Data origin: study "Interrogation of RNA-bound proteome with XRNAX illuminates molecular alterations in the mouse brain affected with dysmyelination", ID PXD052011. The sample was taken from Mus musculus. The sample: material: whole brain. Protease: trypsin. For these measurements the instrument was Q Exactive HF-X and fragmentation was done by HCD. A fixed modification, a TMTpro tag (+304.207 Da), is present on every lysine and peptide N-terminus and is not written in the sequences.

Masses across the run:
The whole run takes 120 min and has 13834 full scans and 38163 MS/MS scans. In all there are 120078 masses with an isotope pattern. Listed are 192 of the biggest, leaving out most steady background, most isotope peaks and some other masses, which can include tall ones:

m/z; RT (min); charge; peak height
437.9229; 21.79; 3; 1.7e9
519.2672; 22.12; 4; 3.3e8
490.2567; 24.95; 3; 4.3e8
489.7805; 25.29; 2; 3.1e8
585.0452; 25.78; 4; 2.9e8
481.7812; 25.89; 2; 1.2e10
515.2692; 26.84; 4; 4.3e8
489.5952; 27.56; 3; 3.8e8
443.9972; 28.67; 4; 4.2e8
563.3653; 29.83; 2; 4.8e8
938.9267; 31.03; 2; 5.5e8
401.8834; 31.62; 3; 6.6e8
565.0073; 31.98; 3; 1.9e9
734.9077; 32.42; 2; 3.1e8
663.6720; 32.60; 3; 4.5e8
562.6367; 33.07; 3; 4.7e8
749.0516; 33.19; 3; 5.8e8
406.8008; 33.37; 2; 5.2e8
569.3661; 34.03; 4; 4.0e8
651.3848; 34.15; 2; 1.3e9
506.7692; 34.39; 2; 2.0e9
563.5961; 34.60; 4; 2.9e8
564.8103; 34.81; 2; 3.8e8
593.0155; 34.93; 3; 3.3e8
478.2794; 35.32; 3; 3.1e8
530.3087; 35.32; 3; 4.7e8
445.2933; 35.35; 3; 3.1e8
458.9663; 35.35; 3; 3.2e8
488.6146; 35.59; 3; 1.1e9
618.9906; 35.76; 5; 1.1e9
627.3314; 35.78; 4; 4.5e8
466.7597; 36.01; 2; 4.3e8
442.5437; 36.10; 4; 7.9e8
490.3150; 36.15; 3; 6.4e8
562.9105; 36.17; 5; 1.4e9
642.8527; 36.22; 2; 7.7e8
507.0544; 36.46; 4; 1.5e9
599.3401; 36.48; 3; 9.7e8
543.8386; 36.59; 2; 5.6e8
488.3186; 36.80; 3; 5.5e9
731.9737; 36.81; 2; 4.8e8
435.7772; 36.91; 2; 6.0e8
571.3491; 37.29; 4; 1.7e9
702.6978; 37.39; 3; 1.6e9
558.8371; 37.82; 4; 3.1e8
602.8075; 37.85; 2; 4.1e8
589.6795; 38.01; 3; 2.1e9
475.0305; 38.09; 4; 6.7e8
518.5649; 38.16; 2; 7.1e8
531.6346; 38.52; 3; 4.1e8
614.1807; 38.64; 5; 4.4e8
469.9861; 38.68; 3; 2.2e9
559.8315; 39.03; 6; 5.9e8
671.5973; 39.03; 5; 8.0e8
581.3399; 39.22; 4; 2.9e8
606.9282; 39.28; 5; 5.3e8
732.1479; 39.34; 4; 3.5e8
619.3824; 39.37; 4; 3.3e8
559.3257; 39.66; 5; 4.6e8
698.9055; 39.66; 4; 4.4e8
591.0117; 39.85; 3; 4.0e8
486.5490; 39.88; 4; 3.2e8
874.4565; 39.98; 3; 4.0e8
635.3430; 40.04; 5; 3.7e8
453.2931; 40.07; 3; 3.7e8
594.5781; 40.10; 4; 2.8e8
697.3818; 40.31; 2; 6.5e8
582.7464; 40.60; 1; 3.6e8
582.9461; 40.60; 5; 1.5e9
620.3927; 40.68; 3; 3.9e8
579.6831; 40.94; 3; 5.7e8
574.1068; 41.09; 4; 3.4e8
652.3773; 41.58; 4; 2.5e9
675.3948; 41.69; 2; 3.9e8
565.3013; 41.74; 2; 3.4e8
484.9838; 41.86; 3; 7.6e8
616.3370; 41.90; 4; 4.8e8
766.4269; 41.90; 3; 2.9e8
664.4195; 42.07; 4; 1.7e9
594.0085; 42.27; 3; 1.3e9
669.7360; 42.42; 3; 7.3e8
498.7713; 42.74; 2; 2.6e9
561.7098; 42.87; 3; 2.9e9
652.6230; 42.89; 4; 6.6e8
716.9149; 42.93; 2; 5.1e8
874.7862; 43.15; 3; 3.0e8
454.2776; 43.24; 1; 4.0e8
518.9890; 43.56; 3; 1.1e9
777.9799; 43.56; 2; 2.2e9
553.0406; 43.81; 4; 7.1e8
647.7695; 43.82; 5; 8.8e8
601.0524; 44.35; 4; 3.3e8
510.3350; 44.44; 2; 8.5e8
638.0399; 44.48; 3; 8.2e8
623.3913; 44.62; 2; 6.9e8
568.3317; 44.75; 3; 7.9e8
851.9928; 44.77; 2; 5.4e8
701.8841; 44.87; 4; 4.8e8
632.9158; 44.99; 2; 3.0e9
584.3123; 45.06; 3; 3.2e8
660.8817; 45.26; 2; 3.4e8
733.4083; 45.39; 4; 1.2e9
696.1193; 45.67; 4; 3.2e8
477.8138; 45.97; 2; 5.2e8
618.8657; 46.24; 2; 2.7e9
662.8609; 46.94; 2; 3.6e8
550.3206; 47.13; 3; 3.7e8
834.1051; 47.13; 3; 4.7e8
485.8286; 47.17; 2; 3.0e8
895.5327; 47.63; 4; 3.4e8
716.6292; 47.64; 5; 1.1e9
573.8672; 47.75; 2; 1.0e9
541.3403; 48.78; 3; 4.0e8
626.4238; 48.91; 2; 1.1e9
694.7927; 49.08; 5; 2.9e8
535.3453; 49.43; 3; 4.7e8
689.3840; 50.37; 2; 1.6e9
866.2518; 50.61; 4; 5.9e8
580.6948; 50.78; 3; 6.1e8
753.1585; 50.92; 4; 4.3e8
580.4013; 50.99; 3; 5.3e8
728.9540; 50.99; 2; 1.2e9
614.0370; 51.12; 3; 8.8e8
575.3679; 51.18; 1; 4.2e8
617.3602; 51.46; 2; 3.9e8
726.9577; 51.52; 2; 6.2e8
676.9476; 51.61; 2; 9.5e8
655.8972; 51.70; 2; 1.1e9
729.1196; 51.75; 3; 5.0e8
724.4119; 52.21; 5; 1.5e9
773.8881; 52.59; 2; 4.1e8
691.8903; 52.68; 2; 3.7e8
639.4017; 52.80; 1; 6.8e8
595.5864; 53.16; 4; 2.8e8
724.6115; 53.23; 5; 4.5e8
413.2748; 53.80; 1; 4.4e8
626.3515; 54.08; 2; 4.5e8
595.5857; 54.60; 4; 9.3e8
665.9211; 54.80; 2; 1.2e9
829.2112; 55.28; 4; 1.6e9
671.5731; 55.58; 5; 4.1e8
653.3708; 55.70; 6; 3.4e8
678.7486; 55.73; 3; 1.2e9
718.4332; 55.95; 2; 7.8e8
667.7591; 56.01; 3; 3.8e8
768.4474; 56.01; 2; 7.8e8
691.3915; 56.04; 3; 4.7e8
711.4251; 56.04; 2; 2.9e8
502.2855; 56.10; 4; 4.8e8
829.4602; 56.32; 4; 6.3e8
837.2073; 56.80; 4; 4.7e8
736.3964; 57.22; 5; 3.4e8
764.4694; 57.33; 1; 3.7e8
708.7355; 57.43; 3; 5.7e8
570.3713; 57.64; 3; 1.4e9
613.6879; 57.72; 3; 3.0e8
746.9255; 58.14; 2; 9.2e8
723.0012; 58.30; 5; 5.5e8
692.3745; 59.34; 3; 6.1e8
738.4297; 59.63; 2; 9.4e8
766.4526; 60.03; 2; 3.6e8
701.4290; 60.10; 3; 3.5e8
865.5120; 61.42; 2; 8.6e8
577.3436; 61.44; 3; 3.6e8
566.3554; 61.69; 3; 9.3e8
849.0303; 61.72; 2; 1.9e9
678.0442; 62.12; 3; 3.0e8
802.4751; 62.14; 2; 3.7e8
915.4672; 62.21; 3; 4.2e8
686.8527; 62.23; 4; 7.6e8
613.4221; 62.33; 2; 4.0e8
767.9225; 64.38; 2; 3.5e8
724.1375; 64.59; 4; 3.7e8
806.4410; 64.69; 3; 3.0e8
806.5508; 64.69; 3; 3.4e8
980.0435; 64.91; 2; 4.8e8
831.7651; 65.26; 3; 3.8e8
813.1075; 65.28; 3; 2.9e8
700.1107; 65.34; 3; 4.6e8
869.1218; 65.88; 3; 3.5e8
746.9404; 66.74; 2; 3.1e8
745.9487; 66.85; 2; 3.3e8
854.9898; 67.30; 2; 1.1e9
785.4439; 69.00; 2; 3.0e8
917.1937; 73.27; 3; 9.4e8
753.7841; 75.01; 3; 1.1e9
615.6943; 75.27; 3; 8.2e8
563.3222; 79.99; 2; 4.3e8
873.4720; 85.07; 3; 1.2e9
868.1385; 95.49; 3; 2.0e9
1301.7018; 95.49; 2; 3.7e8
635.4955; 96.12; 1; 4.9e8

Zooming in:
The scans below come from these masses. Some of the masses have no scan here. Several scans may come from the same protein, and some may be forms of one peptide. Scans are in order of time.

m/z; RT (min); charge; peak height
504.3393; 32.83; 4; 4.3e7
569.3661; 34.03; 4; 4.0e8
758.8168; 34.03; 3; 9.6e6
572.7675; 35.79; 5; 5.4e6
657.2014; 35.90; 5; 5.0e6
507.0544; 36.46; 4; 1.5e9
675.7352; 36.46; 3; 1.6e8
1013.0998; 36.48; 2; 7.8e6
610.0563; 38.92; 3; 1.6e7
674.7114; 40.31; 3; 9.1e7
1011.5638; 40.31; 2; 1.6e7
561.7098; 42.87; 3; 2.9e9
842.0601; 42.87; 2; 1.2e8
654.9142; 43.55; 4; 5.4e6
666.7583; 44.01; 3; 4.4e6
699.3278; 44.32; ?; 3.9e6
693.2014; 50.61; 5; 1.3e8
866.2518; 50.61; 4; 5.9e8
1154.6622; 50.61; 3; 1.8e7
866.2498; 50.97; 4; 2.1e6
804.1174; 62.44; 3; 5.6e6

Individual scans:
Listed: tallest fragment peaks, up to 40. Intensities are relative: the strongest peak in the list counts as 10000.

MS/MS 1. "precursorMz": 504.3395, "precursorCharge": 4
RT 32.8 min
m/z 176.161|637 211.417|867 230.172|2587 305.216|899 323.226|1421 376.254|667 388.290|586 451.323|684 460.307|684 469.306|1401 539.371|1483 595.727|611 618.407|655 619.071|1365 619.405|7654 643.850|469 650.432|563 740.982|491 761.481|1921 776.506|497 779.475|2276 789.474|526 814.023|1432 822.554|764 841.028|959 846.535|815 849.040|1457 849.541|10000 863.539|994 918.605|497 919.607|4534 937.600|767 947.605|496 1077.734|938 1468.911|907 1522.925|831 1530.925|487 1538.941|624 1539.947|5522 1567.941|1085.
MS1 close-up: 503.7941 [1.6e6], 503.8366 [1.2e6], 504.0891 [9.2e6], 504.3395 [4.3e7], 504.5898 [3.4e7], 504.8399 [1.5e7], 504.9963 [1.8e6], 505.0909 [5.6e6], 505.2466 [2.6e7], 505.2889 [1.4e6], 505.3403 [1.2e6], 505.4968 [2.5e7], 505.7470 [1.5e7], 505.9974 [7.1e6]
Fragment ions: y1 at 451.323, y4 at 1077.734, y4++ at 539.371, b1 at 376.254, b3 at 937.600, b3++ at 469.306, intact tag at 305.216
Proposed peptide: AKEPPKK
Assignment confidence: fairly confident

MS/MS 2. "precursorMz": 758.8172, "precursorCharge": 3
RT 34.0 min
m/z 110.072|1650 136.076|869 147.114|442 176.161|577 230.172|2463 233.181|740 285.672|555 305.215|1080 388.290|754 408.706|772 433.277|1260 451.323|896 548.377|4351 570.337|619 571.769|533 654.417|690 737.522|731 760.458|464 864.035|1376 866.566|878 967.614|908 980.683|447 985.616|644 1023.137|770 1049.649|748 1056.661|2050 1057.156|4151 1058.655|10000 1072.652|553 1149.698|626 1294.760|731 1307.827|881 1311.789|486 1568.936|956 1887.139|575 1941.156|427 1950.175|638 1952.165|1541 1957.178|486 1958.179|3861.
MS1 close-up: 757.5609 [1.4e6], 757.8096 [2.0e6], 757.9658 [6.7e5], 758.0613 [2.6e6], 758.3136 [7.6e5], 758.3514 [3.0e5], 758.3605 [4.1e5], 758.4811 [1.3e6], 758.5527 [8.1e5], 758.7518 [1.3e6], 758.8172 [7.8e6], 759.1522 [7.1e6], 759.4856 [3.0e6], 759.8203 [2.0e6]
Fragment ions: y1 at 451.323, y2 at 548.377, y3 at 980.683, y6 at 1307.827, y6++ at 654.417, b1 at 737.522, b2 at 866.566, b3 at 967.614, b6 at 1294.760, b7++ at 864.035, y8-H2O++ at 760.458, intact tag at 305.215
Proposed peptide: KETPTEKPK
Assignment confidence: confident

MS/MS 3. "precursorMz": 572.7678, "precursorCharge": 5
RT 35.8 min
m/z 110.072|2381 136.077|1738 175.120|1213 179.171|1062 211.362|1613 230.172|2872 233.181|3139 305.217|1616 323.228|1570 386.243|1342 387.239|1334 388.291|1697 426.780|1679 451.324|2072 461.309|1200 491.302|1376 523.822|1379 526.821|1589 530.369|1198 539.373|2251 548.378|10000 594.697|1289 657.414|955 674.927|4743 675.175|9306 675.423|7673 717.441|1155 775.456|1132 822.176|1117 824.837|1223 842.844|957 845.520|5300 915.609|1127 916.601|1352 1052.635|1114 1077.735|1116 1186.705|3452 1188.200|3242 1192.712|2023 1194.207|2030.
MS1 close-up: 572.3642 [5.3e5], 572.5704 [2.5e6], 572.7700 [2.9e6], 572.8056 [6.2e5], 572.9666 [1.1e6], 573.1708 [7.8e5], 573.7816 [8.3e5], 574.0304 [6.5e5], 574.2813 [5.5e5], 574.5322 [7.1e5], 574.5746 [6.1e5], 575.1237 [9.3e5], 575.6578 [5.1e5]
Fragment ions: y1 at 451.324, y2 at 548.378, y4 at 1077.735, y4++ at 539.373, b2++ at 426.780, b3++ at 491.302, b4 at 1052.635, b4++ at 526.821, b8+++ at 594.697, y2-H2O at 530.369, intact tag at 305.217
Proposed peptide: KDEAPKEAPKPK with an M+1 precursor
Assignment confidence: confident

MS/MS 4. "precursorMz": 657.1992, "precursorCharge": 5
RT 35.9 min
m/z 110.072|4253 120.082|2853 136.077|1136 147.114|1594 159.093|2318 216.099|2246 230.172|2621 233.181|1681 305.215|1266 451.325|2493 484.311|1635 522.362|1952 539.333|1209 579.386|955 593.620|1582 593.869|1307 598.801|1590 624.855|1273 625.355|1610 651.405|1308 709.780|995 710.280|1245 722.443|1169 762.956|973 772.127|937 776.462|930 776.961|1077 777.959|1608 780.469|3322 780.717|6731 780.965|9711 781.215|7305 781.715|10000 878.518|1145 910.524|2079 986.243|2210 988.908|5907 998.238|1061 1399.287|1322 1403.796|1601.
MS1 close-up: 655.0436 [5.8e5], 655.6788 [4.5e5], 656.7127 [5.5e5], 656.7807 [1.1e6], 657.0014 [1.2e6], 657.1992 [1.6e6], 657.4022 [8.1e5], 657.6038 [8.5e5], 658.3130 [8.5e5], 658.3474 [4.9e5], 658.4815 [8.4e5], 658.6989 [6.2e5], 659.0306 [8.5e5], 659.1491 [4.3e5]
Fragment ions: y1 at 451.325, y2 at 522.362, y3 at 651.405, y4 at 722.443, y6 at 910.524, y9++ at 777.959, y13+++ at 772.127, b3++ at 484.311, intact tag at 305.215
Proposed peptide: KETPTEKPKDSTAEAK with an M+1 precursor
Assignment confidence: fairly confident

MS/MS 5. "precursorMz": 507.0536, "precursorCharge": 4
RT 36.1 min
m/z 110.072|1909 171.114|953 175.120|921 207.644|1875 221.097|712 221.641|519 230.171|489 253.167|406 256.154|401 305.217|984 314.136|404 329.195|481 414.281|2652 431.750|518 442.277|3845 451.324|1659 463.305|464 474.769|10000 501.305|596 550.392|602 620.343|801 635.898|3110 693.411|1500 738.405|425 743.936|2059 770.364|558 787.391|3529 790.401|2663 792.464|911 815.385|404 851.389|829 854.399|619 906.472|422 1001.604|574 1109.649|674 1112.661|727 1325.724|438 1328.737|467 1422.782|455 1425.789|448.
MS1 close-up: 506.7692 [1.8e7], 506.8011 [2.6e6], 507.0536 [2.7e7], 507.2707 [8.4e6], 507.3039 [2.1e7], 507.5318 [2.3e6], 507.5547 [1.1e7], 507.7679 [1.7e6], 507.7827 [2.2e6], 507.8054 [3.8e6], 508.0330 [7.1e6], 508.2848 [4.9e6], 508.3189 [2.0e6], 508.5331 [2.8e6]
Fragment ions: y1 at 451.324, y2 at 550.392, y6 at 1001.604, y6++ at 501.305, y8++ at 635.898, y9++ at 693.411, y10++ at 743.936, y11++ at 792.464, b1 at 442.277, b1++ at 221.641, b10++ at 738.405, a1 at 414.281, internal-PTD at 314.136, imm. H at 110.072, intact tag at 305.217
Proposed peptide: HPTDIRPPEQVK
Assignment confidence: confident

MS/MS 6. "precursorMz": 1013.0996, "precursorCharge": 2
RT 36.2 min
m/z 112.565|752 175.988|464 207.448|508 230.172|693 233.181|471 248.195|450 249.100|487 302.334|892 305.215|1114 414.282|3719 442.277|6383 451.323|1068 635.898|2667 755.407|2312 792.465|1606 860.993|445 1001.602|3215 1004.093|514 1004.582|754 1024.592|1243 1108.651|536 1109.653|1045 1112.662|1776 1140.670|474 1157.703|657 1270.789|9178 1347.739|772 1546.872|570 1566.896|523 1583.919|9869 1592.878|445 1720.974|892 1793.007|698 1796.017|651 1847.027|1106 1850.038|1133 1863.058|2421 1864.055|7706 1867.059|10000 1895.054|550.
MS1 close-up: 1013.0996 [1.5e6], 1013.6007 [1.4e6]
The same neutral mass as scan 5, in a different charge state and at about the same time. Recurring here: that scan's b1, y1, y6, y8++ and y11++.
Fragment ions: y1 at 451.323, y6 at 1001.602, y7 at 1157.703, y8 at 1270.789, y8++ at 635.898, y11 at 1583.919, y11++ at 792.465, b1 at 442.277, b4 at 755.407, b6 at 1024.592, b9 at 1347.739, y7-NH3 at 1140.670, y11-NH3 at 1566.896, a1 at 414.282, prec-H2O++ at 1004.093, prec-NH3++ at 1004.582, intact tag at 305.215
Proposed peptide: HPTDIRPPEQVK
Assignment confidence: confident

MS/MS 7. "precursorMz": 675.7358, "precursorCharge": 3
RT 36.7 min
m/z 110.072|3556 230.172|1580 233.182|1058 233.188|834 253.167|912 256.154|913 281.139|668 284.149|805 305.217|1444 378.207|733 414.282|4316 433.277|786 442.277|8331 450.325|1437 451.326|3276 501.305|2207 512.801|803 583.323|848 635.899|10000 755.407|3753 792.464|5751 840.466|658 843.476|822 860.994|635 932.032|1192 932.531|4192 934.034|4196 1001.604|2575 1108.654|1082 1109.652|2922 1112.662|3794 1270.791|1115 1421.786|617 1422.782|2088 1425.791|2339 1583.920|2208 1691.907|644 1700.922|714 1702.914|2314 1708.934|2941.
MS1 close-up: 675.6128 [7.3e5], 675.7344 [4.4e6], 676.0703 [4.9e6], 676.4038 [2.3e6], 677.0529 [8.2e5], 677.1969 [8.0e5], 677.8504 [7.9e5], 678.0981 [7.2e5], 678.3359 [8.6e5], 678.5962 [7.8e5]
The same neutral mass as scan 5, at another charge. The peaks in common include that scan's b1, y1, y6, y6++, y8++ and y11++.
Fragment ions: y1 at 451.326, y6 at 1001.604, y6++ at 501.305, y8 at 1270.791, y8++ at 635.899, y11 at 1583.920, y11++ at 792.464, b1 at 442.277, b4 at 755.407, b4++ at 378.207, b6++ at 512.801, a1 at 414.282, internal-PTDIR at 583.323, imm. H at 110.072, intact tag at 305.217
Proposed peptide: HPTDIRPPEQVK
Assignment confidence: fairly confident

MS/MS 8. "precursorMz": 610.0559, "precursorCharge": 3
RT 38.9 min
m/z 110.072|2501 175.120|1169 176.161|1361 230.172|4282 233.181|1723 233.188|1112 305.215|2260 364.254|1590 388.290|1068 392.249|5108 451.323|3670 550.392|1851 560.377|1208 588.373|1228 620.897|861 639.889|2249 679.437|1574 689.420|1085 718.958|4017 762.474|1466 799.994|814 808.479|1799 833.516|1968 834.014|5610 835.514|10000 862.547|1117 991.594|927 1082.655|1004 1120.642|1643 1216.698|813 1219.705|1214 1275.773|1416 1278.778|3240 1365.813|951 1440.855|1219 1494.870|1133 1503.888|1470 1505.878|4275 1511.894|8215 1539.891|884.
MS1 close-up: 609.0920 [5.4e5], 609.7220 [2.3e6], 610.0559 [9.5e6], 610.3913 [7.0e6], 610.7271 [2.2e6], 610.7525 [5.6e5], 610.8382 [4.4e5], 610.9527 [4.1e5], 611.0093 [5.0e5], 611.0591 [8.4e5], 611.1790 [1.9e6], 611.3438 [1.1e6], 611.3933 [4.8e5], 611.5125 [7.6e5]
Fragment ions: y1 at 451.323, y2 at 550.392, y3 at 679.437, y4 at 808.479, y5++ at 620.897, y7++ at 718.958, b1 at 392.249, b3 at 588.373, b6++ at 639.889, b7++ at 689.420, a1 at 364.254, a3 at 560.377, intact tag at 305.215
Proposed peptide: SPVKEEVK
Assignment confidence: confident

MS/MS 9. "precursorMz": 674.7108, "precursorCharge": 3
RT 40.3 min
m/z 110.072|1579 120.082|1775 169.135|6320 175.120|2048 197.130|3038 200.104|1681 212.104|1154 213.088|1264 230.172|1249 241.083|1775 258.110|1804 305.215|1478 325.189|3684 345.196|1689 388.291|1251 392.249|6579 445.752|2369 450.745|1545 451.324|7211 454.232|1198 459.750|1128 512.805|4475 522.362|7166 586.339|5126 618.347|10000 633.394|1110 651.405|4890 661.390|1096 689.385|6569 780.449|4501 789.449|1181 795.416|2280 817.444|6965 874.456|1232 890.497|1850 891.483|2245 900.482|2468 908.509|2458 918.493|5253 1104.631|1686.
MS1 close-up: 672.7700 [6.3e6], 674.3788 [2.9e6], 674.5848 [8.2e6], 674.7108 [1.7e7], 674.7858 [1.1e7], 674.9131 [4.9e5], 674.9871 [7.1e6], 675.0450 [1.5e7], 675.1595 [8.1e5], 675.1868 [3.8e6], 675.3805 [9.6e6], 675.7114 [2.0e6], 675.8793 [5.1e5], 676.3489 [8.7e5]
Fragment ions: y1 at 451.324, y2 at 522.362, y3 at 651.405, y4 at 780.449, y5 at 908.509, y7 at 1104.631, b1 at 392.249, b3 at 618.347, b4 at 689.385, b5 at 817.444, b6 at 918.493, y3-H2O at 633.394, y5-H2O at 890.497, y5-NH3 at 891.483, y5-H2O++ at 445.752, b6-H2O at 900.482, a4 at 661.390, a5 at 789.449, internal-PV-CO at 169.135, internal-PV at 197.130, internal-AQ at 200.104, internal-QE at 258.110, internal-PVQ at 325.189, internal-PVQE at 454.232, intact tag at 305.215
Proposed peptide: SPEAQTPVQEEAK
Assignment confidence: confident

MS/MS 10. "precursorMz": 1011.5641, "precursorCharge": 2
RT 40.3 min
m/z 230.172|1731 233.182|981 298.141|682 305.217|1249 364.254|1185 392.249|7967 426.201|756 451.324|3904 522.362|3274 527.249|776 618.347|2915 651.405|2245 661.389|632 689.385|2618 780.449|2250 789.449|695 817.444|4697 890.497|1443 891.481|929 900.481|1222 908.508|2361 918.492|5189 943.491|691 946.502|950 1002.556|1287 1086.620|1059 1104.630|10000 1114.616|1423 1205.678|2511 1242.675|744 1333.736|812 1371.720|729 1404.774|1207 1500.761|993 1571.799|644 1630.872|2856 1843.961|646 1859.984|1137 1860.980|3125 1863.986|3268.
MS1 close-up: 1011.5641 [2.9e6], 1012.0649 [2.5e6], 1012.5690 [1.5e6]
The same neutral mass as scan 9, in a different charge state and at about the same time. Recurring here: scan 9's b5, b6, y1, y2, y3, y4, y5 and y7.
Fragment ions: y1 at 451.324, y2 at 522.362, y3 at 651.405, y4 at 780.449, y5 at 908.508, y7 at 1104.630, y8 at 1205.678, y9 at 1333.736, y10 at 1404.774, y12 at 1630.872, b1 at 392.249, b3 at 618.347, b4 at 689.385, b5 at 817.444, b6 at 918.492, b8 at 1114.616, b9 at 1242.675, b10 at 1371.720, b11 at 1500.761, b12 at 1571.799, y5-H2O at 890.497, y5-NH3 at 891.481, y7-H2O at 1086.620, b6-H2O at 900.481, a1 at 364.254, a4 at 661.389, a5 at 789.449, prec-H2O++ at 1002.556, internal-PEA at 298.141, internal-PEAQ at 426.201, internal-PEAQT at 527.249, intact tag at 305.217
Proposed peptide: SPEAQTPVQEEAK
Assignment confidence: confident

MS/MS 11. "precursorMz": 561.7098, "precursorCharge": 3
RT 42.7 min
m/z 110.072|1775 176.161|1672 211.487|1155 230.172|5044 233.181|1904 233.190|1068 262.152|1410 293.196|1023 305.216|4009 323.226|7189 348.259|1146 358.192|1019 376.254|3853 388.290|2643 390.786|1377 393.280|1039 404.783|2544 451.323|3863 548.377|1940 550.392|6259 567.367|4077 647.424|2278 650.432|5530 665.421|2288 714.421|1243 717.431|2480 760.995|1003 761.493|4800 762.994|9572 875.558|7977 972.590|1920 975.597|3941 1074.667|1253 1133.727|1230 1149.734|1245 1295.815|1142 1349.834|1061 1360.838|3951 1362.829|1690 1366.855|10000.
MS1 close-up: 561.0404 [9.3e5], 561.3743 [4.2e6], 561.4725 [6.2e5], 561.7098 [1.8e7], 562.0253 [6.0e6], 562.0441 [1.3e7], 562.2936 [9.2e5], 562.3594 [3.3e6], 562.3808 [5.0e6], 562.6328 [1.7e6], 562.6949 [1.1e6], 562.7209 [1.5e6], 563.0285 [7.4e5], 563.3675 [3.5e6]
Fragment ions: y1 at 451.323, y2 at 550.392, y3 at 665.421, y5 at 875.558, b1 at 376.254, b2++ at 404.783, b5 at 1133.727, b5++ at 567.367, a1 at 348.259, intact tag at 305.216
Proposed peptide: AKPLDVK
Assignment confidence: confident

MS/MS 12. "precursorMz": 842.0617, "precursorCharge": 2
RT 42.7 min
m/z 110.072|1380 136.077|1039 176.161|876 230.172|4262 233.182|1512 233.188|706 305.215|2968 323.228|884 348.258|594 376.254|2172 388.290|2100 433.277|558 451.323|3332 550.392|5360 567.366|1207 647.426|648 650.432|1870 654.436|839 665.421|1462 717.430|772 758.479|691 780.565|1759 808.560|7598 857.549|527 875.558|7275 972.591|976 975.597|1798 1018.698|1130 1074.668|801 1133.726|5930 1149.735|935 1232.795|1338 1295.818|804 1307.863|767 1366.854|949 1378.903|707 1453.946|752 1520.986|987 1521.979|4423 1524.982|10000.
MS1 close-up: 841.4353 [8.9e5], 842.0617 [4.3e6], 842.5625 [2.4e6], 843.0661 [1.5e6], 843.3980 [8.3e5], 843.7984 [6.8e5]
The same neutral mass as scan 11, at another charge and at about the same time. The peaks in common include that scan's b1, b5, b5++, y1, y2, y3 and y5.
Fragment ions: y1 at 451.323, y2 at 550.392, y3 at 665.421, y5 at 875.558, y6 at 1307.863, y6++ at 654.436, b1 at 376.254, b2 at 808.560, b4 at 1018.698, b5 at 1133.726, b5++ at 567.366, b6 at 1232.795, y5-H2O at 857.549, a1 at 348.258, a2 at 780.565, internal-KPLD at 758.479, intact tag at 305.215
Proposed peptide: AKPLDVK
Assignment confidence: confident

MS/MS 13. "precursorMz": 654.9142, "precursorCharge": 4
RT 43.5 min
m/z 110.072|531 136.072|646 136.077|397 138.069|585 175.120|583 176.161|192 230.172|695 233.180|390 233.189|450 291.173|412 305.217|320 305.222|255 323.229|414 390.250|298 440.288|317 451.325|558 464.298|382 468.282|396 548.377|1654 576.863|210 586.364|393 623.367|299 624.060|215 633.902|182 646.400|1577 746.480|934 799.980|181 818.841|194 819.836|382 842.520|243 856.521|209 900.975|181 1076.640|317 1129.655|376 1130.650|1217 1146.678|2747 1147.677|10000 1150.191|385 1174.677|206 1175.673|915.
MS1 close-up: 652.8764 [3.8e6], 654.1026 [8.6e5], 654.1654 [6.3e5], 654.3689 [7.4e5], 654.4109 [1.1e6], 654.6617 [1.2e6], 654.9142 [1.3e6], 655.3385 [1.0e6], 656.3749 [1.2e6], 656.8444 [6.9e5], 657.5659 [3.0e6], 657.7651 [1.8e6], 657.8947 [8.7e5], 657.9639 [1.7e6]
Fragment ions: y1 at 451.325, y2 at 548.377, y4 at 746.480, b7+++ at 586.364, b8+++ at 624.060, intact tag at 305.217
Proposed peptide: KVEEEKTLPTPK with an M+1 precursor
Assignment confidence: tentative

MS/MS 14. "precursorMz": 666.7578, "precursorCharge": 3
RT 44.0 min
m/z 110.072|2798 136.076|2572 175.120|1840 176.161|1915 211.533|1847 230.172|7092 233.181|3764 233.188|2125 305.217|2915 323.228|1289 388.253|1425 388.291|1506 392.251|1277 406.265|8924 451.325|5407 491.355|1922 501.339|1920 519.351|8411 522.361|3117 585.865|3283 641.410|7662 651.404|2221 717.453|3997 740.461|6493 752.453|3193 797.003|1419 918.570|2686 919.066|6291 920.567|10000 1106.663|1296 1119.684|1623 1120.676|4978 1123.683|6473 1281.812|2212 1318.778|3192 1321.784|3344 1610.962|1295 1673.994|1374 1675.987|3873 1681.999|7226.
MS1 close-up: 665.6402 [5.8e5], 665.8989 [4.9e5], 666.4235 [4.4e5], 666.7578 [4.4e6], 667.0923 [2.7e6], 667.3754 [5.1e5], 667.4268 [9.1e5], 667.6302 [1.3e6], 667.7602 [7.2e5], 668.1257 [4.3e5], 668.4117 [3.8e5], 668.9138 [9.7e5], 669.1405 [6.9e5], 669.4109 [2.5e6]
Fragment ions: y1 at 451.325, y2 at 522.361, y3 at 651.404, y4 at 752.453, y6 at 1281.812, y6++ at 641.410, y8++ at 740.461, y9++ at 797.003, b1 at 406.265, b2 at 519.351, b4 at 717.453, b2-H2O at 501.339, a2 at 491.355, intact tag at 305.217
Proposed peptide: TLPTPKTEAK
Assignment confidence: confident

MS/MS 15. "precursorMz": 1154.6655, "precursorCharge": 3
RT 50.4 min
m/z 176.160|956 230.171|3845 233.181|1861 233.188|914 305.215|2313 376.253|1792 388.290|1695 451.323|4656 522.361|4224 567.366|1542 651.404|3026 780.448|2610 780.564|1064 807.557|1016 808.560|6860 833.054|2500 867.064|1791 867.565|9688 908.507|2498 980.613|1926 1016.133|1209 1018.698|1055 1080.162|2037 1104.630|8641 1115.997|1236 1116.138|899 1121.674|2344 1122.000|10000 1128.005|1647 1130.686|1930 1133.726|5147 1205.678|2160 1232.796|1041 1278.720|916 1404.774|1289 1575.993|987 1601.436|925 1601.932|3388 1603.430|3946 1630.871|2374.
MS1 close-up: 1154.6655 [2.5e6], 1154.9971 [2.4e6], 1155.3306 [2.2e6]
Compared with scan 10, the neutral mass is about 1439.86 Da heavier. Recurring here: that scan's y2, y3, y4, y5, y7, y8, y10 and y12.
Fragment ions: y1 at 451.323, y2 at 522.361, y3 at 651.404, y4 at 780.448, y5 at 908.507, y7 at 1104.630, y8 at 1205.678, y10 at 1404.774, y12 at 1630.871, b1 at 376.253, b2 at 808.560, b4 at 1018.698, b5 at 1133.726, b5++ at 567.366, b6 at 1232.796, b7++ at 833.054, y15-H3PO4++ at 1116.138, y18-H3PO4++ at 1278.720, b8-H3PO4++ at 867.565, b10-H3PO4++ at 980.613, b11-H3PO4++ at 1016.133, b12-H3PO4++ at 1080.162, b13-H3PO4++ at 1130.686, a2 at 780.564, prec-H3PO4+++ at 1122.000, intact tag at 305.215
Proposed peptide: AKPLDVKS[Phospho]PEAQTPVQEEAK
Assignment confidence: confident

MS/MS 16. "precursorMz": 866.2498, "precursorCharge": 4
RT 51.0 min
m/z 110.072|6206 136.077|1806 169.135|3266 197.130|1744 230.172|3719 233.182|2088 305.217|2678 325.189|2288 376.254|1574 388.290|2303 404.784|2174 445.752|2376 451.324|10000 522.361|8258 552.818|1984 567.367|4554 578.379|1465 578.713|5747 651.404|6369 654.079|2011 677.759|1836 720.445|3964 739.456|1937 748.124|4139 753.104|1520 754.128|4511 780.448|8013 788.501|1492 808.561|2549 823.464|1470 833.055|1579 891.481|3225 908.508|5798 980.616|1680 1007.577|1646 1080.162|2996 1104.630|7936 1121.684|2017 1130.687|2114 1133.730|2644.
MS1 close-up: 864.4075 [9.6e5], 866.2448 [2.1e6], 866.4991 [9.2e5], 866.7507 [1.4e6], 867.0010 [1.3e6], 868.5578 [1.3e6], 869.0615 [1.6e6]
The same neutral mass as scan 15, in a different charge state. Shared peaks include that scan's b5++, b7++, y1, y2, y3, y4, y5 and y7.
Fragment ions: y1 at 451.324, y2 at 522.361, y3 at 651.404, y4 at 780.448, y5 at 908.508, y6 at 1007.577, y7 at 1104.630, y7++ at 552.818, b1 at 376.254, b2 at 808.561, b2++ at 404.784, b5 at 1133.730, b5++ at 567.367, b7++ at 833.055, b12+++ at 753.104, y5-NH3 at 891.481, y5-H2O++ at 445.752, b10-H3PO4++ at 980.616, b12-H3PO4++ at 1080.162, b13-H3PO4++ at 1130.687, internal-PV-CO at 169.135, internal-PV at 197.130, internal-PVQ at 325.189, intact tag at 305.217
Proposed peptide: AKPLDVKS[Phospho]PEAQTPVQEEAK
Assignment confidence: fairly confident

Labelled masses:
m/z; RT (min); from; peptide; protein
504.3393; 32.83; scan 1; AKEPPKK; Nefh
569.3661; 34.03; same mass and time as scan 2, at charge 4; KETPTEKPK; Nefh
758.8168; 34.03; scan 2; KETPTEKPK; Nefh
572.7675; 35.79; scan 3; KDEAPKEAPKPK with an M+1 precursor; Nefh
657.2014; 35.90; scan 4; KETPTEKPKDSTAEAK with an M+1 precursor; Nefh
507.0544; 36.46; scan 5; HPTDIRPPEQVK; Nefh
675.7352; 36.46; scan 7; HPTDIRPPEQVK; Nefh
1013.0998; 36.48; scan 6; HPTDIRPPEQVK; Nefh
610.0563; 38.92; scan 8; SPVKEEVK; Nefh
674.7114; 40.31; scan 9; SPEAQTPVQEEAK; Nefh
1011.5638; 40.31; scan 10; SPEAQTPVQEEAK; Nefh
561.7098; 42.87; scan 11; AKPLDVK; Nefh
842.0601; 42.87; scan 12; AKPLDVK; Nefh
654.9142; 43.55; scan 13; KVEEEKTLPTPK with an M+1 precursor (uncertain); Nefh, if the peptide is right
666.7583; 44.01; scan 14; TLPTPKTEAK; Nefh
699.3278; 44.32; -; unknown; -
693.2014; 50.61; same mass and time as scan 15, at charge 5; AKPLDVKS[Phospho]PEAQTPVQEEAK; Nefh
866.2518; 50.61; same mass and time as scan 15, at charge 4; AKPLDVKS[Phospho]PEAQTPVQEEAK; Nefh
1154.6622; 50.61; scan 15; AKPLDVKS[Phospho]PEAQTPVQEEAK; Nefh
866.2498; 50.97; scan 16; AKPLDVKS[Phospho]PEAQTPVQEEAK; Nefh
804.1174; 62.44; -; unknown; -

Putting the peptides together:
- Scans 1, 2, 3, 4, 5, 6, 7, 8, 9, 10, 11, 12, 14, 15 and 16: 10 peptides of Neurofilament heavy polypeptide (Nefh, P19246). These scans cover residues 827-858, 888-902, 908-917, 921-932 and 937-952 of its 1090 residues. Scan 13 may belong here too.